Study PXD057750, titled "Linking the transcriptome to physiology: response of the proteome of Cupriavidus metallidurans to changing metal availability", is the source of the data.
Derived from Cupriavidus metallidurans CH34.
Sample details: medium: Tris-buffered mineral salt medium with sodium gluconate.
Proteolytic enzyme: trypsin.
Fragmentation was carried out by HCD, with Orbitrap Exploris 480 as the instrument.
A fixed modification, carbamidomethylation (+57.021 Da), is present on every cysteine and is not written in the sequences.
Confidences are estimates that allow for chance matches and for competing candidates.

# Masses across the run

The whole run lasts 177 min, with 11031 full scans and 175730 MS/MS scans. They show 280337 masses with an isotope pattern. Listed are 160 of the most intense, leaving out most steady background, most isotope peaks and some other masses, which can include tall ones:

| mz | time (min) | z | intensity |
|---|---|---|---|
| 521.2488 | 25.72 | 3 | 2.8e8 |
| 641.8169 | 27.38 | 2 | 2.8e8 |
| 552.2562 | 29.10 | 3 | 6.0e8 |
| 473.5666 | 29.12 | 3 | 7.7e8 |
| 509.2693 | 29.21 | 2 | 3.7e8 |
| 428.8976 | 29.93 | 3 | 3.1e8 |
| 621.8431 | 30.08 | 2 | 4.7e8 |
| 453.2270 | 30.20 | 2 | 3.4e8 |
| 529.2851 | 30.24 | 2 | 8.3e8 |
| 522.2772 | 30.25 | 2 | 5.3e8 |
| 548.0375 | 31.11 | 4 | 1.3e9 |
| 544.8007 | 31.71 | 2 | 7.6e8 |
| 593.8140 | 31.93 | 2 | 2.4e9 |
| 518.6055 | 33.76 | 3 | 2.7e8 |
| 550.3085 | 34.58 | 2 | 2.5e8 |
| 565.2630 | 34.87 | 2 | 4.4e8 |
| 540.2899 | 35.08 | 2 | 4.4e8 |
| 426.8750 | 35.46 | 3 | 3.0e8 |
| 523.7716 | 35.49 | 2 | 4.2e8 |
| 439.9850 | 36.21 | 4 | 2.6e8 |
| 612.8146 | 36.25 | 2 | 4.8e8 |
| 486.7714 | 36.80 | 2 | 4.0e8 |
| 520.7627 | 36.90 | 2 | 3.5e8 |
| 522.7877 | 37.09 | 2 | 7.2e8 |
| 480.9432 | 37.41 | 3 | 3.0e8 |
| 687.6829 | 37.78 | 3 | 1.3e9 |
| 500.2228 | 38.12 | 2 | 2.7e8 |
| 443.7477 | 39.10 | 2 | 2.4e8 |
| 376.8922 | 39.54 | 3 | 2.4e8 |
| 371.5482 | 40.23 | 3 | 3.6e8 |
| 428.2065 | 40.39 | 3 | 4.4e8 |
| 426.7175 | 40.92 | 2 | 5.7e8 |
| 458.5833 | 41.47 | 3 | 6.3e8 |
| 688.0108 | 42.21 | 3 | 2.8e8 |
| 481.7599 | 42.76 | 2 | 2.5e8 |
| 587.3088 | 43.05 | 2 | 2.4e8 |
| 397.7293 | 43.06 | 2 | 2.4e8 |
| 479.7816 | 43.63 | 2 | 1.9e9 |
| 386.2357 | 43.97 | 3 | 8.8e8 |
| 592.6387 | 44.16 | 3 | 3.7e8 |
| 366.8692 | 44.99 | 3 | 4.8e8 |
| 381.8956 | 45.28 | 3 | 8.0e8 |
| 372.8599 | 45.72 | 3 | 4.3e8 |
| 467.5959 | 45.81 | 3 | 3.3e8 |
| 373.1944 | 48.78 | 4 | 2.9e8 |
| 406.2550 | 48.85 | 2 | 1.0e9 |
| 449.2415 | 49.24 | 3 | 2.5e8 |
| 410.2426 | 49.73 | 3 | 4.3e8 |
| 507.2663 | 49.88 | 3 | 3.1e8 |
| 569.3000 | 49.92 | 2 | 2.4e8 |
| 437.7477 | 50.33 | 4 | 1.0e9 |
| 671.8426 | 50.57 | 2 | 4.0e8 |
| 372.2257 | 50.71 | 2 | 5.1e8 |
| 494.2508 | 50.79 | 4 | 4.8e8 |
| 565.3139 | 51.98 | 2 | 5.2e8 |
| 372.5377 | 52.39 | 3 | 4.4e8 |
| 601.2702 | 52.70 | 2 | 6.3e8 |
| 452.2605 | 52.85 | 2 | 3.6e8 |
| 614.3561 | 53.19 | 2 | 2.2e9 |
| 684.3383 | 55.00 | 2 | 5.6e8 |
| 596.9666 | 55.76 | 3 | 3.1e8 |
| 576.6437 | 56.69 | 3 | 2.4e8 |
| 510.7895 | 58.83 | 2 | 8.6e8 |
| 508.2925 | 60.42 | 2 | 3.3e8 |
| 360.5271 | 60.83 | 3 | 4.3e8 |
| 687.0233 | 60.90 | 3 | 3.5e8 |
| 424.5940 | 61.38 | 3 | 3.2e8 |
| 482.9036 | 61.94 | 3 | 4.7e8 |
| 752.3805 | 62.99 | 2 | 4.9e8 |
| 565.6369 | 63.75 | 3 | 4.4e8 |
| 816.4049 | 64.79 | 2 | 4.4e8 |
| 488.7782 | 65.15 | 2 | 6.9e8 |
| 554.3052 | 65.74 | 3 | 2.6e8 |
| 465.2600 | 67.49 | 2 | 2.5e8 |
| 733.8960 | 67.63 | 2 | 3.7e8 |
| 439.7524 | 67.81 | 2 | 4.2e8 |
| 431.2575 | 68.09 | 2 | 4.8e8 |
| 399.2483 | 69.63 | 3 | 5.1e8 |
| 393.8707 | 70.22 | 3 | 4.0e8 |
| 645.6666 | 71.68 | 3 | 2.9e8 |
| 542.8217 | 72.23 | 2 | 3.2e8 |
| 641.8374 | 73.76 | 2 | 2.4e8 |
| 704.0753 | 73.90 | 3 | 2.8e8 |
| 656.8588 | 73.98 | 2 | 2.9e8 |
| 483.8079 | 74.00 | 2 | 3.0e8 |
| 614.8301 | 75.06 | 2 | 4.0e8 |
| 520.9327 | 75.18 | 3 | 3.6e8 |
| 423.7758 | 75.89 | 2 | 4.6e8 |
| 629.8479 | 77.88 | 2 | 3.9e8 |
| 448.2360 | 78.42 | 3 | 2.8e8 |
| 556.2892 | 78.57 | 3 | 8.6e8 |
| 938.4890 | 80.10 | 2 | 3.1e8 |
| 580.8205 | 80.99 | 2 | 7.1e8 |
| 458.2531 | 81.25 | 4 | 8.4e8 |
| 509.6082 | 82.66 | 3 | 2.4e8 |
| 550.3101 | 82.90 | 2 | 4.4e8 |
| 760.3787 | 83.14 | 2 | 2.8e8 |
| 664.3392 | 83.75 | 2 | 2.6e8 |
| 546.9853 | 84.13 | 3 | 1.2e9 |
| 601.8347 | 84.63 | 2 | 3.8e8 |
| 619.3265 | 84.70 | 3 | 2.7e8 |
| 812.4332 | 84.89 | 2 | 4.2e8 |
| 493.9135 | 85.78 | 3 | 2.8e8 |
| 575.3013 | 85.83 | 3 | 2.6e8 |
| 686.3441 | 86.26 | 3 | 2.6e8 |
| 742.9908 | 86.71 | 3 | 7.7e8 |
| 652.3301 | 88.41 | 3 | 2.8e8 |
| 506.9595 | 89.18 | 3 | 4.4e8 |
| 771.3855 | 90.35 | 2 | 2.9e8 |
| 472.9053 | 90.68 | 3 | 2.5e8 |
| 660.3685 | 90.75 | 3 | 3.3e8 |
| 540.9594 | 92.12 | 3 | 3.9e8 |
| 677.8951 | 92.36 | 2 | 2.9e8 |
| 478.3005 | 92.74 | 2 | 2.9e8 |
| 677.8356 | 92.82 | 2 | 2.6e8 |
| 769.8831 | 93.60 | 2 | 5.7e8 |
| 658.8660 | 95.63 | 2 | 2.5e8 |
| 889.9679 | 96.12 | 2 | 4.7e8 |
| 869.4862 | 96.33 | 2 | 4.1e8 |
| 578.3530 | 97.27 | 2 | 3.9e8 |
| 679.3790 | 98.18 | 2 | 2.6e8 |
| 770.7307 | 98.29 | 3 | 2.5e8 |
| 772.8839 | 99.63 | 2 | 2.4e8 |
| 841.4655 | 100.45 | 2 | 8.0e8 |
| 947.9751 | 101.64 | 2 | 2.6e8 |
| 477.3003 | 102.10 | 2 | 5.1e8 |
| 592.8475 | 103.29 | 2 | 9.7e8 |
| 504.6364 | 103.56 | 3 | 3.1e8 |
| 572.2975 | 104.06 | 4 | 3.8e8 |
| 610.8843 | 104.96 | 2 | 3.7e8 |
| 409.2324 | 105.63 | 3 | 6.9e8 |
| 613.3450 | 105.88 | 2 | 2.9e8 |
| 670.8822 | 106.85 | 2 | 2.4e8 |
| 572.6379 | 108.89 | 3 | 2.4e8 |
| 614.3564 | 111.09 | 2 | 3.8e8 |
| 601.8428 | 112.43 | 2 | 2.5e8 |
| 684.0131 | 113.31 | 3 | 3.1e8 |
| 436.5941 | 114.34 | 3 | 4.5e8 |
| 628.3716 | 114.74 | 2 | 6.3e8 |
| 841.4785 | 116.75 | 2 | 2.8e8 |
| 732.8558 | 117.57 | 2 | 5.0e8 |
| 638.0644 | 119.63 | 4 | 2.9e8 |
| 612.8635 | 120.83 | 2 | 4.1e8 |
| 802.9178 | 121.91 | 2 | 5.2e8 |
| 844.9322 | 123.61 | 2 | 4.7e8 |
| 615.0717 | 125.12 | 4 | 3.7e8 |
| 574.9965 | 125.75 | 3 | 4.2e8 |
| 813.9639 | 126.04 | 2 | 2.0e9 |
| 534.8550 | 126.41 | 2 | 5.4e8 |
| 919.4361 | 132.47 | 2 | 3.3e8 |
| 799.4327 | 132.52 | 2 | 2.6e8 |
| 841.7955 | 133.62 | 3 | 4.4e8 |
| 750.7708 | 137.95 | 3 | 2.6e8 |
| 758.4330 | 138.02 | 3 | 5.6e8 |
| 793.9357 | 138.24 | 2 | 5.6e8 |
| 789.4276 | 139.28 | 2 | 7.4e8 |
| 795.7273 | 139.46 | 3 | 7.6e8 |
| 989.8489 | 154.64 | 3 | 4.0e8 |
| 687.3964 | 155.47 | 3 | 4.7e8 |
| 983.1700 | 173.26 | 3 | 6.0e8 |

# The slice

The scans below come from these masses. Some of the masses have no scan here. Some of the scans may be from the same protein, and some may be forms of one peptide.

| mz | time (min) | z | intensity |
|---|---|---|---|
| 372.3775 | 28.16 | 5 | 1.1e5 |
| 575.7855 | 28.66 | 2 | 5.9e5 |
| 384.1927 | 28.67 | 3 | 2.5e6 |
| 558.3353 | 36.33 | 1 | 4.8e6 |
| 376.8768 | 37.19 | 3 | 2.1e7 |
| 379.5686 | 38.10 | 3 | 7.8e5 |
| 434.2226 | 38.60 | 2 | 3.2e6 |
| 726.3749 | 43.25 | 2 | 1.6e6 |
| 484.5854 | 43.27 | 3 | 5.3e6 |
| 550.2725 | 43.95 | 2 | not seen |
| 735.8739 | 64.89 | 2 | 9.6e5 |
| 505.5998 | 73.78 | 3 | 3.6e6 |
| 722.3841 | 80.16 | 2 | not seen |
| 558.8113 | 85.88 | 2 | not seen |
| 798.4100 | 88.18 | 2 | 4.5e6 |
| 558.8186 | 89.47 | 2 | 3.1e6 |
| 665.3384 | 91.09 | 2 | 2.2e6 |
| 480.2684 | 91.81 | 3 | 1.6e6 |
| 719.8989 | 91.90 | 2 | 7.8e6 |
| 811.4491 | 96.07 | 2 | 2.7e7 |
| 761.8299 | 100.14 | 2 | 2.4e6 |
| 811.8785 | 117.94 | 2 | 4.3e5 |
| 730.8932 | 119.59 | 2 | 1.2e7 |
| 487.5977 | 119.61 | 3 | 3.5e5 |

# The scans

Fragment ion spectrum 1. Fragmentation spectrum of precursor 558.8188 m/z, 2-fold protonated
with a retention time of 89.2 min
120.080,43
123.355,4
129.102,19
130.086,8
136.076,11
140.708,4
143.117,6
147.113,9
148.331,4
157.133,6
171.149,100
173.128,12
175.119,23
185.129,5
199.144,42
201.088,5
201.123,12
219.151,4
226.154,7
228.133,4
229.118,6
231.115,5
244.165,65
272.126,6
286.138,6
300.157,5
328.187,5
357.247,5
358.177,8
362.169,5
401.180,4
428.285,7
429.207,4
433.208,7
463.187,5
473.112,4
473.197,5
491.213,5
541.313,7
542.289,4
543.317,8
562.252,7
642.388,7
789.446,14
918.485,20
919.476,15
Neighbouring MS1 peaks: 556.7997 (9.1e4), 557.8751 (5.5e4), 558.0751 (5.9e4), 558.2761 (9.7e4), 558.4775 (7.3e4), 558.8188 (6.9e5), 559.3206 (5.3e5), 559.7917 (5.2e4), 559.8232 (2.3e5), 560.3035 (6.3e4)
Best match: VVEFVDALPK, very high
Peak identities: imm. F = 120.080; y_1-H2O = 129.102; y_1-NH3 = 130.086; y_1 = 147.113; AL-CO internal = 157.133; a_2 = 171.149; AL internal = 185.129; b_2 = 199.144; VE-CO internal = 201.123; y_2-H2O = 226.154; VE internal = 229.118; y_2 = 244.165; VDA internal = 286.138; DAL internal = 300.157; b_3 = 328.187; y_3 = 357.247; FVD internal = 362.169; y_4 = 428.285; FVDA internal = 433.208; EFVD internal = 491.213; y_5 = 543.317; y_6 = 642.388; y_7 = 789.446; y_8 = 918.485

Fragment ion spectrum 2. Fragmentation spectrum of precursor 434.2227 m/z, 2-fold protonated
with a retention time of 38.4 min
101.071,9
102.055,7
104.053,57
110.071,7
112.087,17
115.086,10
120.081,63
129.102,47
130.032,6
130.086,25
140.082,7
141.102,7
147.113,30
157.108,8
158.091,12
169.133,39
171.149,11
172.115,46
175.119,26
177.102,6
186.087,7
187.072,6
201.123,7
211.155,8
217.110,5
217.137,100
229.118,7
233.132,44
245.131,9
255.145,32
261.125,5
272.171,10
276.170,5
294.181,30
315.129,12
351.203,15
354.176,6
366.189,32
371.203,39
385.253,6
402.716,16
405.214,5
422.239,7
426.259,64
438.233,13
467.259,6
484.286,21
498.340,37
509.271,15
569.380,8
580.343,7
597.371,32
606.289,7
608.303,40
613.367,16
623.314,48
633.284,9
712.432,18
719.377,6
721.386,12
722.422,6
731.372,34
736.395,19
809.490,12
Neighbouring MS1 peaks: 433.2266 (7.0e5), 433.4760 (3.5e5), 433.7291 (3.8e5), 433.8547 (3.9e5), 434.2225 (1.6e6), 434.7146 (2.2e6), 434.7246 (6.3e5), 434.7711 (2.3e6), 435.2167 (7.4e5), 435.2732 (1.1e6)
Best match: MINASGFK, very high
Peak identities: imm. M = 104.053; imm. F = 120.081; y_1-H2O = 129.102; y_1-NH3 = 130.086; y_1 = 147.113; a_2 = 217.137; b_2 = 245.131; y_2-H2O = 276.170; y_2 = 294.181; y_3 = 351.203; y_4 = 438.233; y_5 = 509.271; y_6-NH3 = 606.289; y_6 = 623.314; y_7-NH3 = 719.377; y_7 = 736.395
Likely co-fragmented peptide: RVDILPR/2 at m/z 434.77, with y_1 = 175.119; y_2 = 272.171; b_3 = 371.203; y_3 = 385.253; b_4 = 484.286; y_4 = 498.340; b_5 = 597.371; y_5 = 613.367; y_6 = 712.432

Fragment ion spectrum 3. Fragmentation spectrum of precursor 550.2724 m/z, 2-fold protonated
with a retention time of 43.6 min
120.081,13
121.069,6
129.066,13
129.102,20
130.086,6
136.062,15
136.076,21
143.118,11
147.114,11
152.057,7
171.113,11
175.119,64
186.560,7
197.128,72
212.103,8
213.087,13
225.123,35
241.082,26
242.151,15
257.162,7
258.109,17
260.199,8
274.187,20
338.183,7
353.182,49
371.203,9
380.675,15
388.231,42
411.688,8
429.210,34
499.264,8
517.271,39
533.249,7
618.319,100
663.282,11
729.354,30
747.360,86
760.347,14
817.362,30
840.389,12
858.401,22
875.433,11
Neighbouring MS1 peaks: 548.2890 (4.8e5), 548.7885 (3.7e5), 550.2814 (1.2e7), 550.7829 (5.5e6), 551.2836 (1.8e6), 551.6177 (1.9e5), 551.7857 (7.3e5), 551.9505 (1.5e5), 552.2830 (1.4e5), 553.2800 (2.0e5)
Best match: (-17.03)-QLQETENVR, very high
Peak identities: y_1 = 175.119; a_2 = 197.128; b_2 = 225.123; LQ internal = 242.151; y_2-NH3 = 257.162; QE internal = 258.109; y_2 = 274.187; b_3 = 353.182; y_3-NH3 = 371.203; y_3 = 388.231; y_7-H2O(2+) = 429.210; y_4-H2O = 499.264; y_4 = 517.271; y_5 = 618.319; y_6-H2O = 729.354; y_6 = 747.360; y_7-NH3 = 858.401

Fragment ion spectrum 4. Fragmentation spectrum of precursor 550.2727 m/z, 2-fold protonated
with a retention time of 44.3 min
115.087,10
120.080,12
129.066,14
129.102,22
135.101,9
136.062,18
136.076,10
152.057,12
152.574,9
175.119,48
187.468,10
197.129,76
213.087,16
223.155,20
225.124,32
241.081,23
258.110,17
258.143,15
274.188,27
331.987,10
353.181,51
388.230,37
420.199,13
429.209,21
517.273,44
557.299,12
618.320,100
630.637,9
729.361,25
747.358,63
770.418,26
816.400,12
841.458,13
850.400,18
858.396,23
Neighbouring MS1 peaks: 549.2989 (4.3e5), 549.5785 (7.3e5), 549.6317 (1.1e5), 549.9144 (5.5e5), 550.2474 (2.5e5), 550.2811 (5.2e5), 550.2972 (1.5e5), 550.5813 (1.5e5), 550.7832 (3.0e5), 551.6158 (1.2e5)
The same precursor as scan 3. Shared peaks include scan 3's b_2, b_3, y_1, y_2, y_3, y_4, y_5 and y_6.
Best match: (-17.03)-QLQETENVR, very high
Peak identities: y_1 = 175.119; a_2 = 197.129; b_2 = 225.124; QE internal = 258.110; y_2 = 274.188; b_3 = 353.181; y_3 = 388.230; y_7-H2O(2+) = 429.209; y_4 = 517.273; y_5 = 618.320; y_6 = 747.358; y_7-NH3 = 858.396

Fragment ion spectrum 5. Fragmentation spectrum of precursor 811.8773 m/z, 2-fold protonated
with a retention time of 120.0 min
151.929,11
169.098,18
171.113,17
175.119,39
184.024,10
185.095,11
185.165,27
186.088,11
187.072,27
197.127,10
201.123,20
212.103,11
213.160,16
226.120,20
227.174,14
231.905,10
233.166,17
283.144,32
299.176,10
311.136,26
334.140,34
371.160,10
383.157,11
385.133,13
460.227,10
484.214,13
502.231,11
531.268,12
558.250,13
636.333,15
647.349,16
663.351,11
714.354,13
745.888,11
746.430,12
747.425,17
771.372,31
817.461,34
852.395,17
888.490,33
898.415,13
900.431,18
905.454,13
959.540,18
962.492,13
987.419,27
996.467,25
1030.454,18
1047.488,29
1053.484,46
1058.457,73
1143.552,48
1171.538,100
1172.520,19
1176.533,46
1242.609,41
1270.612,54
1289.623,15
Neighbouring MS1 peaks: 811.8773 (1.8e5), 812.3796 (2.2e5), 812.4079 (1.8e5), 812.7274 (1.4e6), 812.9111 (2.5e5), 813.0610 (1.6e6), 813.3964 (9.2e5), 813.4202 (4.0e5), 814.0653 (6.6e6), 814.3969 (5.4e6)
Best match: DAFIEFEGQTYFR, very high
Peak identities: y_1 = 175.119; b_2 = 187.072; b_3 = 334.140; b_5-H2O = 558.250; y_5 = 714.354; y_6 = 771.372; y_7 = 900.431; y_8-NH3 = 1030.454; y_8 = 1047.488; y_9 = 1176.533; y_10 = 1289.623

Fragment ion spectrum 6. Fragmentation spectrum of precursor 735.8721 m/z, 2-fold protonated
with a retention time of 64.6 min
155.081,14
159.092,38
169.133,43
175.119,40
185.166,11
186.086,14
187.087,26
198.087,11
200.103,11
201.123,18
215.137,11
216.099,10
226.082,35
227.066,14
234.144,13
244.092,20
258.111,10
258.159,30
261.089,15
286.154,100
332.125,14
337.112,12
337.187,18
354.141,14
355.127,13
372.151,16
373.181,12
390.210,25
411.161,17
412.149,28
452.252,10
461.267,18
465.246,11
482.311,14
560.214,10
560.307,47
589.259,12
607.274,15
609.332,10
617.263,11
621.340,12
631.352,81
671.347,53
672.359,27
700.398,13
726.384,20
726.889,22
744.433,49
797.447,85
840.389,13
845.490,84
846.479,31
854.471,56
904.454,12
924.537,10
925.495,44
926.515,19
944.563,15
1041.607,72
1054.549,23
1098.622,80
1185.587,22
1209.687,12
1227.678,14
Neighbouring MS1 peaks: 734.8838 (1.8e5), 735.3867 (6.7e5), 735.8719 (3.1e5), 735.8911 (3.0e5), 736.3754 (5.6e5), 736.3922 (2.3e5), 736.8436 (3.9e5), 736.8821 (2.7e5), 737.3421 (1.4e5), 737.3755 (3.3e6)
Best match: VWMEAGPPAAQVSK, very high
Peak identities: imm. W = 159.092; y_2 = 234.144; a_2 = 258.159; b_2 = 286.154; MEA internal = 332.125; PPAA internal = 337.187; y_4 = 461.267; PPAAQ internal = 465.246; y_7 = 700.398; y_8 = 797.447; y_9 = 854.471; y_10 = 925.495; y_11 = 1054.549; y_12 = 1185.587
Likely co-fragmented peptide: QDQGPVTLAGISQR/2 at m/z 735.39, with y_1 = 175.119; b_2 = 244.092; b_3 = 372.151; y_3 = 390.210; y_6 = 631.352; y_7 = 744.433; y_11 = 1098.622

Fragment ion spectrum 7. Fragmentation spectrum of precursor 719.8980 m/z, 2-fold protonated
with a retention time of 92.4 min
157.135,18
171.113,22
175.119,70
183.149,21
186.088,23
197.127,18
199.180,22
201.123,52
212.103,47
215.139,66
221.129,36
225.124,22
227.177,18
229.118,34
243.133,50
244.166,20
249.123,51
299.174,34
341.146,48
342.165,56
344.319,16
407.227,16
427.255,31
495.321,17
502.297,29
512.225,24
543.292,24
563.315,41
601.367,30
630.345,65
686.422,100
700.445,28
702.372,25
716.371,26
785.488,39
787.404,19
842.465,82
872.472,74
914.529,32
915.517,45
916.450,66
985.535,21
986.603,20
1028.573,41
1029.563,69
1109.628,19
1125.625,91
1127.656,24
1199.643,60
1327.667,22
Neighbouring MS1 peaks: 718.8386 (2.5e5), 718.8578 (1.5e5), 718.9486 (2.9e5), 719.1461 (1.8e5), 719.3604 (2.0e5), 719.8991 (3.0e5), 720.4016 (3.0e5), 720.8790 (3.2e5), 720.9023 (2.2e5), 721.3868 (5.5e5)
Best match: ELAPNEVGEIIVR, very high
Peak identities: y_1 = 175.119; a_2 = 215.139; b_2-H2O = 225.124; b_2 = 243.133; PNE internal = 341.146; y_10(2+) = 563.315; y_6 = 686.422; y_7 = 785.488; y_8 = 914.529; y_9 = 1028.573; y_10 = 1125.625

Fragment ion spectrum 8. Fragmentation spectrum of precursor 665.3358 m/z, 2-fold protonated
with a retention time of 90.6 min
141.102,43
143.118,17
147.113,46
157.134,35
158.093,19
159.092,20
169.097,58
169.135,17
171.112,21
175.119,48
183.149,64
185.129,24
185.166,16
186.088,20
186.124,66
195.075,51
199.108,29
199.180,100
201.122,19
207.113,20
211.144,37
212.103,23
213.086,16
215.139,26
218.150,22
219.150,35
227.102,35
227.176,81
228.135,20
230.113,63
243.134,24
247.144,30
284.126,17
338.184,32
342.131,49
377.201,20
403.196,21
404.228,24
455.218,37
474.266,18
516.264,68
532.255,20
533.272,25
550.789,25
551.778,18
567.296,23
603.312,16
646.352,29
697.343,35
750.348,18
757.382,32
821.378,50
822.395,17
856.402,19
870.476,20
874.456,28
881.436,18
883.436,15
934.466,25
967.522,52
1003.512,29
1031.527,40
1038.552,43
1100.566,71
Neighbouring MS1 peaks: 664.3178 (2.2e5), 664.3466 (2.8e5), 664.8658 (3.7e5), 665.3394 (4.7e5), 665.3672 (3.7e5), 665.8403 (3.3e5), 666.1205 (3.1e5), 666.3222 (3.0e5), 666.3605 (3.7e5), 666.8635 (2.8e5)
Best match: TQPEDIIEWAK, very high
Peak identities: y_1 = 147.113; imm. W = 159.092; y_2-NH3 = 201.122; b_2-H2O = 212.103; b_2-NH3 = 213.086; y_2 = 218.150; b_2 = 230.113; PED internal = 342.131; y_3 = 404.228; y_4 = 533.272; y_9(2+) = 550.789; y_5 = 646.352; PEDIIE internal = 697.343; y_7 = 874.456; y_8 = 1003.512; y_9 = 1100.566
Likely co-fragmented peptide: LIAPIAM(+15.99)EEGLR/2 at m/z 664.87, with y_1 = 175.119; b_2 = 227.176; y_4 = 474.266; y_5 = 603.312; y_6 = 750.348; y_7 = 821.378; y_8 = 934.466; y_9 = 1031.527

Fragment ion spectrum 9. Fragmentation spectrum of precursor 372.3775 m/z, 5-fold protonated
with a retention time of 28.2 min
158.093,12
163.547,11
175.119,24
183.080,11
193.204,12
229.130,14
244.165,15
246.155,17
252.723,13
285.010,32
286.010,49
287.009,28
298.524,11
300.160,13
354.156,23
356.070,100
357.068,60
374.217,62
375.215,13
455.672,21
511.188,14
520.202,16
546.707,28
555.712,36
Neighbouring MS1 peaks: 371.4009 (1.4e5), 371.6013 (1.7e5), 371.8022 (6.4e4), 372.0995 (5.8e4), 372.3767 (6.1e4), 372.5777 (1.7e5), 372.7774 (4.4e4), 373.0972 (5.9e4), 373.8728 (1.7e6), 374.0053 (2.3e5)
Best match: unknown

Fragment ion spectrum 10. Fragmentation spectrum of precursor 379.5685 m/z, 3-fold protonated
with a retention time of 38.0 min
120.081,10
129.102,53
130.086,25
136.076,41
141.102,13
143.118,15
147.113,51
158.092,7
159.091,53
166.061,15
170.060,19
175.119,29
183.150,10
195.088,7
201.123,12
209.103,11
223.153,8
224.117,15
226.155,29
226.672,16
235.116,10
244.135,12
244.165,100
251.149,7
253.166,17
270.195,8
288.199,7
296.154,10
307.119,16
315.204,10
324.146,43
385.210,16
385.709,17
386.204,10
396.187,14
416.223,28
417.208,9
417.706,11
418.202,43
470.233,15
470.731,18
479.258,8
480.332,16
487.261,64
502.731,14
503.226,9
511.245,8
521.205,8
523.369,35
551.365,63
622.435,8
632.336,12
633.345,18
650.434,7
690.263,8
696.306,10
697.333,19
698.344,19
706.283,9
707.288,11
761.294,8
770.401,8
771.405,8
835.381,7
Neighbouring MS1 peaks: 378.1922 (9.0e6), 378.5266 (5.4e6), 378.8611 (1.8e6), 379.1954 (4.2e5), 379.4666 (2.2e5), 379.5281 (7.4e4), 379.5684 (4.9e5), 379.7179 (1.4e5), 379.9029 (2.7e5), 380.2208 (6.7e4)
Best match: unidentified

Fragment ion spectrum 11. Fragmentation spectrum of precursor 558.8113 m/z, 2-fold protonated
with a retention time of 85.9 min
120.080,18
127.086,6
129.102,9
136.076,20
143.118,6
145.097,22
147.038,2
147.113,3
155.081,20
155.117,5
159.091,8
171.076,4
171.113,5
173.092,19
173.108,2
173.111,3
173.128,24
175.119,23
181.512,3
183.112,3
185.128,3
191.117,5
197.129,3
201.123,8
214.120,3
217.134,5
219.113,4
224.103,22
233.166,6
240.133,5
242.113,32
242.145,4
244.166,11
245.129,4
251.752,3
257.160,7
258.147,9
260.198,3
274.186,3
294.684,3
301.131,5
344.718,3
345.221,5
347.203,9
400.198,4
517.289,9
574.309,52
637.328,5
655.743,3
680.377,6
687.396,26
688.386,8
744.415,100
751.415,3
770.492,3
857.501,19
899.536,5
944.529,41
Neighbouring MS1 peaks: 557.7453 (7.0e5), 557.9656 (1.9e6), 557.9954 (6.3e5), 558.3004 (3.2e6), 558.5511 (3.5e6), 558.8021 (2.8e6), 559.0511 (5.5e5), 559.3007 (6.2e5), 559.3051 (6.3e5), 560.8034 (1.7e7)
Best match: ATSLGLGGWVR, very high
Peak identities: LG-CO internal = 143.118; a_2 = 145.097; b_2-H2O = 155.081; imm. W = 159.091; LG internal = 171.113; b_2 = 173.092; SL-CO internal = 173.128; y_1 = 175.119; SL-H2O internal = 183.112; SL internal = 201.123; SLG-H2O internal = 240.133; b_3-H2O = 242.113; y_2-NH3 = 257.160; SLG internal = 258.147; y_2 = 274.186; GGW internal = 301.131; GGWV internal = 400.198; y_4 = 517.289; y_5 = 574.309; y_6 = 687.396; y_7 = 744.415; y_8 = 857.501; y_9 = 944.529

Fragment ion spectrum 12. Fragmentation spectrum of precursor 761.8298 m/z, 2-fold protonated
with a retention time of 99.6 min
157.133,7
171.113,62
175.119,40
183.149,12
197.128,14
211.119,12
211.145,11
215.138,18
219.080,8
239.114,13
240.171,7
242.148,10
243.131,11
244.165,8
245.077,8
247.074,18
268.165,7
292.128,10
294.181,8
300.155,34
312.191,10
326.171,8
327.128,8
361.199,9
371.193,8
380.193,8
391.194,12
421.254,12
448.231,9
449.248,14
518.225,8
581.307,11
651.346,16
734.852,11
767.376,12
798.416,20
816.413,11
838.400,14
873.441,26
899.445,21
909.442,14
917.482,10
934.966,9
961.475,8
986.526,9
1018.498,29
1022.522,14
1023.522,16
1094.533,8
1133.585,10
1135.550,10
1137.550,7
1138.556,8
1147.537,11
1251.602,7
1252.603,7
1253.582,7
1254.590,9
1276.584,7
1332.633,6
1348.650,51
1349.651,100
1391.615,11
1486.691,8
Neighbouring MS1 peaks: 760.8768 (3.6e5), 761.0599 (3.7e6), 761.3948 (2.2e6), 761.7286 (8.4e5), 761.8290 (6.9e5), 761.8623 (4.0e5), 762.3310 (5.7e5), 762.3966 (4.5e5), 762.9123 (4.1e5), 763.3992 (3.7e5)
Best match: MDEEGYFFITDR, very high
Peak identities: y_1 = 175.119; a_2 = 219.080; b_2 = 247.074; y_3 = 391.194; y_5 = 651.346; y_6 = 798.416; y_7 = 961.475; y_8 = 1018.498; y_9 = 1147.537; y_10 = 1276.584; y_11 = 1391.615
Likely co-fragmented peptide: GLELAPITHPNDLAAGETASFR/3 at m/z 760.73, with b_2 = 171.113; b_3 = 300.155; y_5 = 581.307; y_8 = 838.400; y_9 = 909.442; y_10 = 1022.522; y_11 = 1137.550; y_12 = 1251.602; y_13 = 1348.650

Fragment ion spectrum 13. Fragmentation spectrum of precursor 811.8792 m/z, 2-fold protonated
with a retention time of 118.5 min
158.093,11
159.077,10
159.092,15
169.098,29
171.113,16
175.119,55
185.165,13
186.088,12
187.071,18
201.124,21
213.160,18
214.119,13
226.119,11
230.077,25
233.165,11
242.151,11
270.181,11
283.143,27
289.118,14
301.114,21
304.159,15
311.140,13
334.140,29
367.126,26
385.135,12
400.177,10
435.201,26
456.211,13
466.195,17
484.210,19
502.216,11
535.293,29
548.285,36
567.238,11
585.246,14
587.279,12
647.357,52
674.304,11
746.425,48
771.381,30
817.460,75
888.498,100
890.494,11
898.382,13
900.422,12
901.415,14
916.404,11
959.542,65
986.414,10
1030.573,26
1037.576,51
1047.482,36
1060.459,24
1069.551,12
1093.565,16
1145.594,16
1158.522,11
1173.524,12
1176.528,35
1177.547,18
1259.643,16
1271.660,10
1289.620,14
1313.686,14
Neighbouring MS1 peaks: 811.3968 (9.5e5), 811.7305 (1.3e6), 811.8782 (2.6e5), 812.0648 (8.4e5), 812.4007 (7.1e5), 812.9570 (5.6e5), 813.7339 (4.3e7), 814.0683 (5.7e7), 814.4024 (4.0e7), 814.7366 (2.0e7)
Same precursor as scan 5. Shared peaks include scan 5's b_2, b_3, y_1, y_6, y_7, y_8, y_9 and y_10.
Best match: DAFIEFEGQTYFR, very high
Peak identities: y_1-NH3 = 158.093; a_2 = 159.077; y_1 = 175.119; b_2 = 187.071; b_3 = 334.140; y_6 = 771.381; y_7 = 900.422; y_8 = 1047.482; y_9-H2O = 1158.522; y_9 = 1176.528; y_10 = 1289.620

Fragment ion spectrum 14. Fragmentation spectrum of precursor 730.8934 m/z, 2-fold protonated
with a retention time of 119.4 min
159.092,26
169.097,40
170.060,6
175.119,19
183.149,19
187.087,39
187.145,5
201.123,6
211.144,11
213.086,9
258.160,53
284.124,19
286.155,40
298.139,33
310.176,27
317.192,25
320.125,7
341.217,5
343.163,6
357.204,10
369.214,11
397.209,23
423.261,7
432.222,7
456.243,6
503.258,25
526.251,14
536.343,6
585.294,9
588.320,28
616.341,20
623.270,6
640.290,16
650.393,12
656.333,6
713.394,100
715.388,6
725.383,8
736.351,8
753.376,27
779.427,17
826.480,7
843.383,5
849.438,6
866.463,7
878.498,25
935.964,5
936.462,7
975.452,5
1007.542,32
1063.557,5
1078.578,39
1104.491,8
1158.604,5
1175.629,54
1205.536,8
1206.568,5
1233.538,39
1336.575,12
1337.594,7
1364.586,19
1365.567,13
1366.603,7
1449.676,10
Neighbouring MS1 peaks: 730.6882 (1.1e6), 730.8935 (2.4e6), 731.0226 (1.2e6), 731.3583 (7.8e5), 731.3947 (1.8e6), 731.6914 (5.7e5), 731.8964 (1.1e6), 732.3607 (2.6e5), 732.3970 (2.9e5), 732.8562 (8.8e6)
Best match: VWPAEVENLLYK, very high
Peak identities: imm. W = 159.092; a_2 = 258.160; b_2 = 286.155; PAE internal = 298.139; y_2 = 310.176; NLL internal = 341.217; VEN internal = 343.163; PAEV internal = 397.209; y_3 = 423.261; VENL internal = 456.243; PAEVE internal = 526.251; y_4 = 536.343; y_10(2+) = 588.320; PAEVEN internal = 640.290; y_5 = 650.393; y_6 = 779.427; y_7 = 878.498; y_8 = 1007.542; y_9 = 1078.578; y_10-NH3 = 1158.604; y_10 = 1175.629

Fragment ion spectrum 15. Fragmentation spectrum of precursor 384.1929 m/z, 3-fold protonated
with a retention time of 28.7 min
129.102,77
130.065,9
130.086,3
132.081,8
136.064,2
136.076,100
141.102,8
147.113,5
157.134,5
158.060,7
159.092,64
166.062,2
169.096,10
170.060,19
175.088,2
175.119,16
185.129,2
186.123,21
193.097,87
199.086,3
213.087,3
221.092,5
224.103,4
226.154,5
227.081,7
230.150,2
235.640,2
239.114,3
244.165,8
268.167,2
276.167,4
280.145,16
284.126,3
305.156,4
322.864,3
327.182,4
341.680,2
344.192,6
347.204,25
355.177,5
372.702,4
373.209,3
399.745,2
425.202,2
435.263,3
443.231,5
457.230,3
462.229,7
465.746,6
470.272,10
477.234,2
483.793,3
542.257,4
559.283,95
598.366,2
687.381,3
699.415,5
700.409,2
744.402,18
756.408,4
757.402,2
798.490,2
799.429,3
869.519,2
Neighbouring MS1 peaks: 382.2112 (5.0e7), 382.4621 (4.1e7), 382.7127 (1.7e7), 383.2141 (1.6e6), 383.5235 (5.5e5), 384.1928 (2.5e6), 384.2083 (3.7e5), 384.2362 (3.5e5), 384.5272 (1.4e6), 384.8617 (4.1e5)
Best match: GYWGKPDATR, very high
Peak identities: imm. Y = 136.076; imm. W = 159.092; y_1 = 175.119; GK internal = 186.123; a_2 = 193.097; PD internal = 213.087; b_2 = 221.092; KP internal = 226.154; y_2 = 276.167; y_5(2+) = 280.145; PDA internal = 284.126; y_6(2+) = 344.192; y_3 = 347.204; y_7(2+) = 372.702; y_8-NH3(2+) = 457.230; y_4 = 462.229; y_8(2+) = 465.746; y_5-NH3 = 542.257; y_5 = 559.283; y_6 = 687.381; y_7 = 744.402
Likely co-fragmented peptide: LAPAVTKPTPR/3 at m/z 384.24, with b_2 = 185.129; y_4 = 470.272; y_5 = 598.366; y_6 = 699.415; y_8 = 869.519

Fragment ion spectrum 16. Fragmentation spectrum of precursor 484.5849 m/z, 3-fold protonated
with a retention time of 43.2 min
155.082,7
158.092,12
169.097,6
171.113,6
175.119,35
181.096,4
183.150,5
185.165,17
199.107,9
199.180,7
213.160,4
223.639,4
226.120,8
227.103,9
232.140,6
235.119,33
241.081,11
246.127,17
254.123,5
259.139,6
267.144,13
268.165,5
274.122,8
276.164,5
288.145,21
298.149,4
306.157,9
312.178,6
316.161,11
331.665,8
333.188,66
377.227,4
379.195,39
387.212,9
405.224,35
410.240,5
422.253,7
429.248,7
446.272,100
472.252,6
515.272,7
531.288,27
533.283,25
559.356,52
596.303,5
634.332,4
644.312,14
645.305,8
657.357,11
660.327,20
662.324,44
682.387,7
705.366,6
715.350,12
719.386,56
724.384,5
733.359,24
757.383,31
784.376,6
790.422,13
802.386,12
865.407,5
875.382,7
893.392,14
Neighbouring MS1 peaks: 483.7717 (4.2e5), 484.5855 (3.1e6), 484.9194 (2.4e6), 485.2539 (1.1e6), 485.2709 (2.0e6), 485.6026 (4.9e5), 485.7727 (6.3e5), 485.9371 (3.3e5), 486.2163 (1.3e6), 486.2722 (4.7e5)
Best match: HPAVQEACIIGTR, very high
Peak identities: y_1-NH3 = 158.092; PA internal = 169.097; AV internal = 171.113; y_1 = 175.119; y_4(2+) = 223.639; b_2 = 235.119; CI-CO internal = 246.127; y_2-NH3 = 259.139; b_5(2+) = 267.144; PAV internal = 268.165; CI internal = 274.122; y_2 = 276.164; b_3-H2O = 288.145; b_3 = 306.157; y_3-NH3 = 316.161; b_6(2+) = 331.665; y_3 = 333.188; a_4 = 377.227; b_4-H2O = 387.212; b_4 = 405.224; y_4-NH3 = 429.248; y_4 = 446.272; b_5-H2O = 515.272; b_5 = 533.283; y_5 = 559.356; PAVQEA internal = 596.303; a_6 = 634.332; b_6-H2O = 644.312; b_6-NH3 = 645.305; b_6 = 662.324; a_7 = 705.366; b_7-H2O = 715.350; y_6 = 719.386; b_7 = 733.359; y_7 = 790.422; b_8-H2O = 875.382; b_8 = 893.392

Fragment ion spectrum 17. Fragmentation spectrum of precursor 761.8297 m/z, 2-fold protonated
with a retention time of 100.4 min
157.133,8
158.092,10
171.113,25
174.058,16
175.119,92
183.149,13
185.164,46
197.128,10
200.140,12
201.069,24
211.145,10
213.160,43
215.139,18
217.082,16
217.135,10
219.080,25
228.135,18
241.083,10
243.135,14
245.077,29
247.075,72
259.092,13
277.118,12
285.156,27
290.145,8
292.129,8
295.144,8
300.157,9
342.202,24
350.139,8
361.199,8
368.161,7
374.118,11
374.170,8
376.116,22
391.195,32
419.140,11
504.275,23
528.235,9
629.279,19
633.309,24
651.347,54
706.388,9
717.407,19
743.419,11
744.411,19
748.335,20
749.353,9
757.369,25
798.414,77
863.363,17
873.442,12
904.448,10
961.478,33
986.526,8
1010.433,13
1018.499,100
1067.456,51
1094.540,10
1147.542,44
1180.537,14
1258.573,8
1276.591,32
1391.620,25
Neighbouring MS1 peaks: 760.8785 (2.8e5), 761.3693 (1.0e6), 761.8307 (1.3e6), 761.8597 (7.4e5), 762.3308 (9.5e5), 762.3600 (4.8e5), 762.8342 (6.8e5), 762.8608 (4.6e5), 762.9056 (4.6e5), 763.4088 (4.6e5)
Same precursor as scan 12. Recurring here: scan 12's y_3, y_5, y_6, y_7, y_8, y_9, y_10 and y_11.
Best match: MDEEGYFFITDR, very high
Peak identities: y_1-NH3 = 158.092; y_1 = 175.119; IT-H2O internal = 197.128; IT internal = 215.139; TD internal = 217.082; a_2 = 219.080; EE-H2O internal = 241.083; DE internal = 245.077; b_2 = 247.075; EE internal = 259.092; y_2 = 290.145; FF internal = 295.144; GYF internal = 368.161; DEE internal = 374.118; y_3-NH3 = 374.170; b_3 = 376.116; y_3 = 391.195; y_4 = 504.275; y_5 = 651.347; y_6 = 798.414; y_7 = 961.478; y_8 = 1018.499; y_9 = 1147.542; y_10-H2O = 1258.573; y_10 = 1276.591; y_11 = 1391.620

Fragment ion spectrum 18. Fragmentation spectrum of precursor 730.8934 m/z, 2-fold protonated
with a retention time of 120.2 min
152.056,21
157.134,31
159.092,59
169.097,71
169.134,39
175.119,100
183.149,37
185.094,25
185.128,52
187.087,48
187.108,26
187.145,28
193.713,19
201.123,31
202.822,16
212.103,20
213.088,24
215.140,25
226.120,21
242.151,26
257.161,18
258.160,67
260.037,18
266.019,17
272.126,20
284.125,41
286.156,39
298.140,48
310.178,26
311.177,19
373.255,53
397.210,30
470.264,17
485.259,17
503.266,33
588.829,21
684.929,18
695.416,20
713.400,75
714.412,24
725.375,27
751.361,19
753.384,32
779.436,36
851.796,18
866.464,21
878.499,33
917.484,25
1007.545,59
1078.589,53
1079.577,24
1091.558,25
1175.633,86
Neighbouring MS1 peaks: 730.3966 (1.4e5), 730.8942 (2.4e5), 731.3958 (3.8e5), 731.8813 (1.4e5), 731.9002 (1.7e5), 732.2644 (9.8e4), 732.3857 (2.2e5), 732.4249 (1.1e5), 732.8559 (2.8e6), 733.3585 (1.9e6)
Same precursor as scan 14. Shared peaks include that scan's b_2, y_2, y_6, y_7, y_8, y_9 and y_10.
Best match: VWPAEVENLLYK, very high
Peak identities: imm. W = 159.092; a_2 = 258.160; b_2 = 286.156; PAE internal = 298.140; y_2 = 310.178; PAEV internal = 397.210; ENLL internal = 470.264; y_6 = 779.436; y_7 = 878.499; y_8 = 1007.545; y_9 = 1078.589; y_10 = 1175.633

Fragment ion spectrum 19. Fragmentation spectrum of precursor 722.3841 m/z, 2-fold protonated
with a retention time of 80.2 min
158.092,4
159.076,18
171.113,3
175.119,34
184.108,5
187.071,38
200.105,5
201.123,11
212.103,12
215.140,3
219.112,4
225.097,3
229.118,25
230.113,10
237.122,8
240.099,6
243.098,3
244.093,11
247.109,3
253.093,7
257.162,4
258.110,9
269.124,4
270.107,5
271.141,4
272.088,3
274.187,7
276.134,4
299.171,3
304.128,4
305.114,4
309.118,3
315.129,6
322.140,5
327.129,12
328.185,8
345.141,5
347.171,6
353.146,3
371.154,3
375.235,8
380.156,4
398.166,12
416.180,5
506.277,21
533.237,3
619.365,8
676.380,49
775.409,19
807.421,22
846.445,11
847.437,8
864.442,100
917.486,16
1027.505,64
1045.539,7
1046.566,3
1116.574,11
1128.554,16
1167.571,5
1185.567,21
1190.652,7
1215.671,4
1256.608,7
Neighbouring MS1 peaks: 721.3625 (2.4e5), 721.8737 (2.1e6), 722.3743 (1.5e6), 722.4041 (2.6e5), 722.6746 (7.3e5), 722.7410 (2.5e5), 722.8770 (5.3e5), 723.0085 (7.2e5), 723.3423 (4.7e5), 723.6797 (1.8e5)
Best match: VEVAQAAPQLFDR, very high
Peak identities: y_1-NH3 = 158.092; y_1 = 175.119; a_2 = 201.123; b_2 = 229.118; AQA internal = 271.141; VAQ internal = 299.171; b_3 = 328.185; y_6 = 775.409; y_7 = 846.445; y_8 = 917.486; y_9 = 1045.539; y_10 = 1116.574
Likely co-fragmented peptide: ADAGTYGMGIMTVR/2 at m/z 721.84, with b_2 = 187.071; b_3 = 258.110; y_2 = 274.187; b_4 = 315.129; y_3 = 375.235; b_5 = 416.180; y_4 = 506.277; y_6 = 676.380; y_7 = 807.421; y_8 = 864.442; y_9 = 1027.505; y_10 = 1128.554; y_11 = 1185.567; y_12 = 1256.608

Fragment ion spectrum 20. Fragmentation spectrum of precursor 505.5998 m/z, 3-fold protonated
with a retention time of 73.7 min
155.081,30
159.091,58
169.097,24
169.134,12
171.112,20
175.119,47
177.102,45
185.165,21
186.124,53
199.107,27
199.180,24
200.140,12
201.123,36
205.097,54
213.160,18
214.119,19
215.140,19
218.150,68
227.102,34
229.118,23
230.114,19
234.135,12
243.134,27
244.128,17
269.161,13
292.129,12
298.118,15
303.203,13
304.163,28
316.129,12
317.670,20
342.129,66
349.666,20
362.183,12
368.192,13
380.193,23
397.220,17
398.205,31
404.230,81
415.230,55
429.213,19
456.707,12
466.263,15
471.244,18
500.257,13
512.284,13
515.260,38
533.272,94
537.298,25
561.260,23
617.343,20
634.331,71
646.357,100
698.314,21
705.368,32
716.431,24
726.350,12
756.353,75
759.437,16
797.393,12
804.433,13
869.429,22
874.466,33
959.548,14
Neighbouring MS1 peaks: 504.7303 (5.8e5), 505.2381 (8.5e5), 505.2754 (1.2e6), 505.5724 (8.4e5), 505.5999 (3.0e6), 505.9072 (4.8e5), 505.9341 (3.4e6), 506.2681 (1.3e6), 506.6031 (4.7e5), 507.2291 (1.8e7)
Against scan 8, the neutral mass is about 185.12 Da heavier. Recurring here: scan 8's y_2, y_3, y_4, y_5 and y_7. Moved by the same mass: that scan's b_2 to 415.230 (b_4 here).
Best match: GKTQPEDIIEWAK, very high
Peak identities: imm. W = 159.091; b_2-NH3 = 169.097; b_2 = 186.124; PE-CO internal = 199.107; y_2-H2O = 200.140; y_2-NH3 = 201.123; IE-CO internal = 215.140; y_2 = 218.150; PE internal = 227.102; DI internal = 229.118; TQ internal = 230.114; IE internal = 243.134; b_3-H2O = 269.161; EW-H2O internal = 298.118; EW internal = 316.129; PED internal = 342.129; b_4-H2O = 397.220; b_4-NH3 = 398.205; y_3 = 404.230; b_4 = 415.230; IEW internal = 429.213; EDII internal = 471.244; b_5 = 512.284; y_4-H2O = 515.260; y_4 = 533.272; y_5 = 646.357; b_7 = 756.353; y_6 = 759.437; b_8 = 869.429; y_7 = 874.466

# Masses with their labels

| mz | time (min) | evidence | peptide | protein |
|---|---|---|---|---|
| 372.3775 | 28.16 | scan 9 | unlabelled | - |
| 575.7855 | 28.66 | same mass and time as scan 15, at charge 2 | GYWGKPDATR | fadD |
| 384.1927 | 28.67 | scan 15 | GYWGKPDATR | fadD |
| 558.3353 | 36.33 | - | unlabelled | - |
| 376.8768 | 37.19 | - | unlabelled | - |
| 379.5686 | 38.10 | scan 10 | unlabelled | - |
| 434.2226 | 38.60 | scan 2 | MINASGFK | fadD |
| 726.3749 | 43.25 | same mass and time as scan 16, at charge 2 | HPAVQEACIIGTR | fadD |
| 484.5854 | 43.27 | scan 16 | HPAVQEACIIGTR | fadD |
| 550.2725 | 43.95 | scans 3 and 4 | (-17.03)-QLQETENVR | fadD |
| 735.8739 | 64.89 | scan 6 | VWMEAGPPAAQVSK | acyP |
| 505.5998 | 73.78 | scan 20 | GKTQPEDIIEWAK | fadD |
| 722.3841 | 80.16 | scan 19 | VEVAQAAPQLFDR | acyP |
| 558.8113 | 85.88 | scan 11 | ATSLGLGGWVR | acyP |
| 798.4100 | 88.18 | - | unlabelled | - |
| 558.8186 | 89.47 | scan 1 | VVEFVDALPK | fadD |
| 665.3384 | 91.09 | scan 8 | TQPEDIIEWAK | fadD |
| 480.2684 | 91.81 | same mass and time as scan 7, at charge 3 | ELAPNEVGEIIVR | fadD |
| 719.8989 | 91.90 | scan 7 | ELAPNEVGEIIVR | fadD |
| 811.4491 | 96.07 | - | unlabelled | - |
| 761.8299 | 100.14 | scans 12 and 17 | MDEEGYFFITDR | fadD |
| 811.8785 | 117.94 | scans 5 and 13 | DAFIEFEGQTYFR | fadD |
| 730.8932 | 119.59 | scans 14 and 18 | VWPAEVENLLYK | fadD |
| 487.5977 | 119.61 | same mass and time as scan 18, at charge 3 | VWPAEVENLLYK | fadD |

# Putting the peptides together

- Scans 1, 2, 3, 4, 5, 7, 8, 12, 13, 14, 15, 16, 17, 18 and 20: 11 peptides of Long-chain-fatty-acid-CoA ligase (Acyl-CoA synthetase (AMP-forming)/AMP-acid ligase II) (fadD, Q1LK14). These scans cover residues 398-410, 417-439, 446-457, 461-493, 513-525, 536-545 and 555-563 of its 566 residues.
- Scans 6, 11 and 19: 3 peptides of Acylphosphatase (acyP, Q1LIH0). These scans cover residues 29-39 and 62-88 of its 95 residues.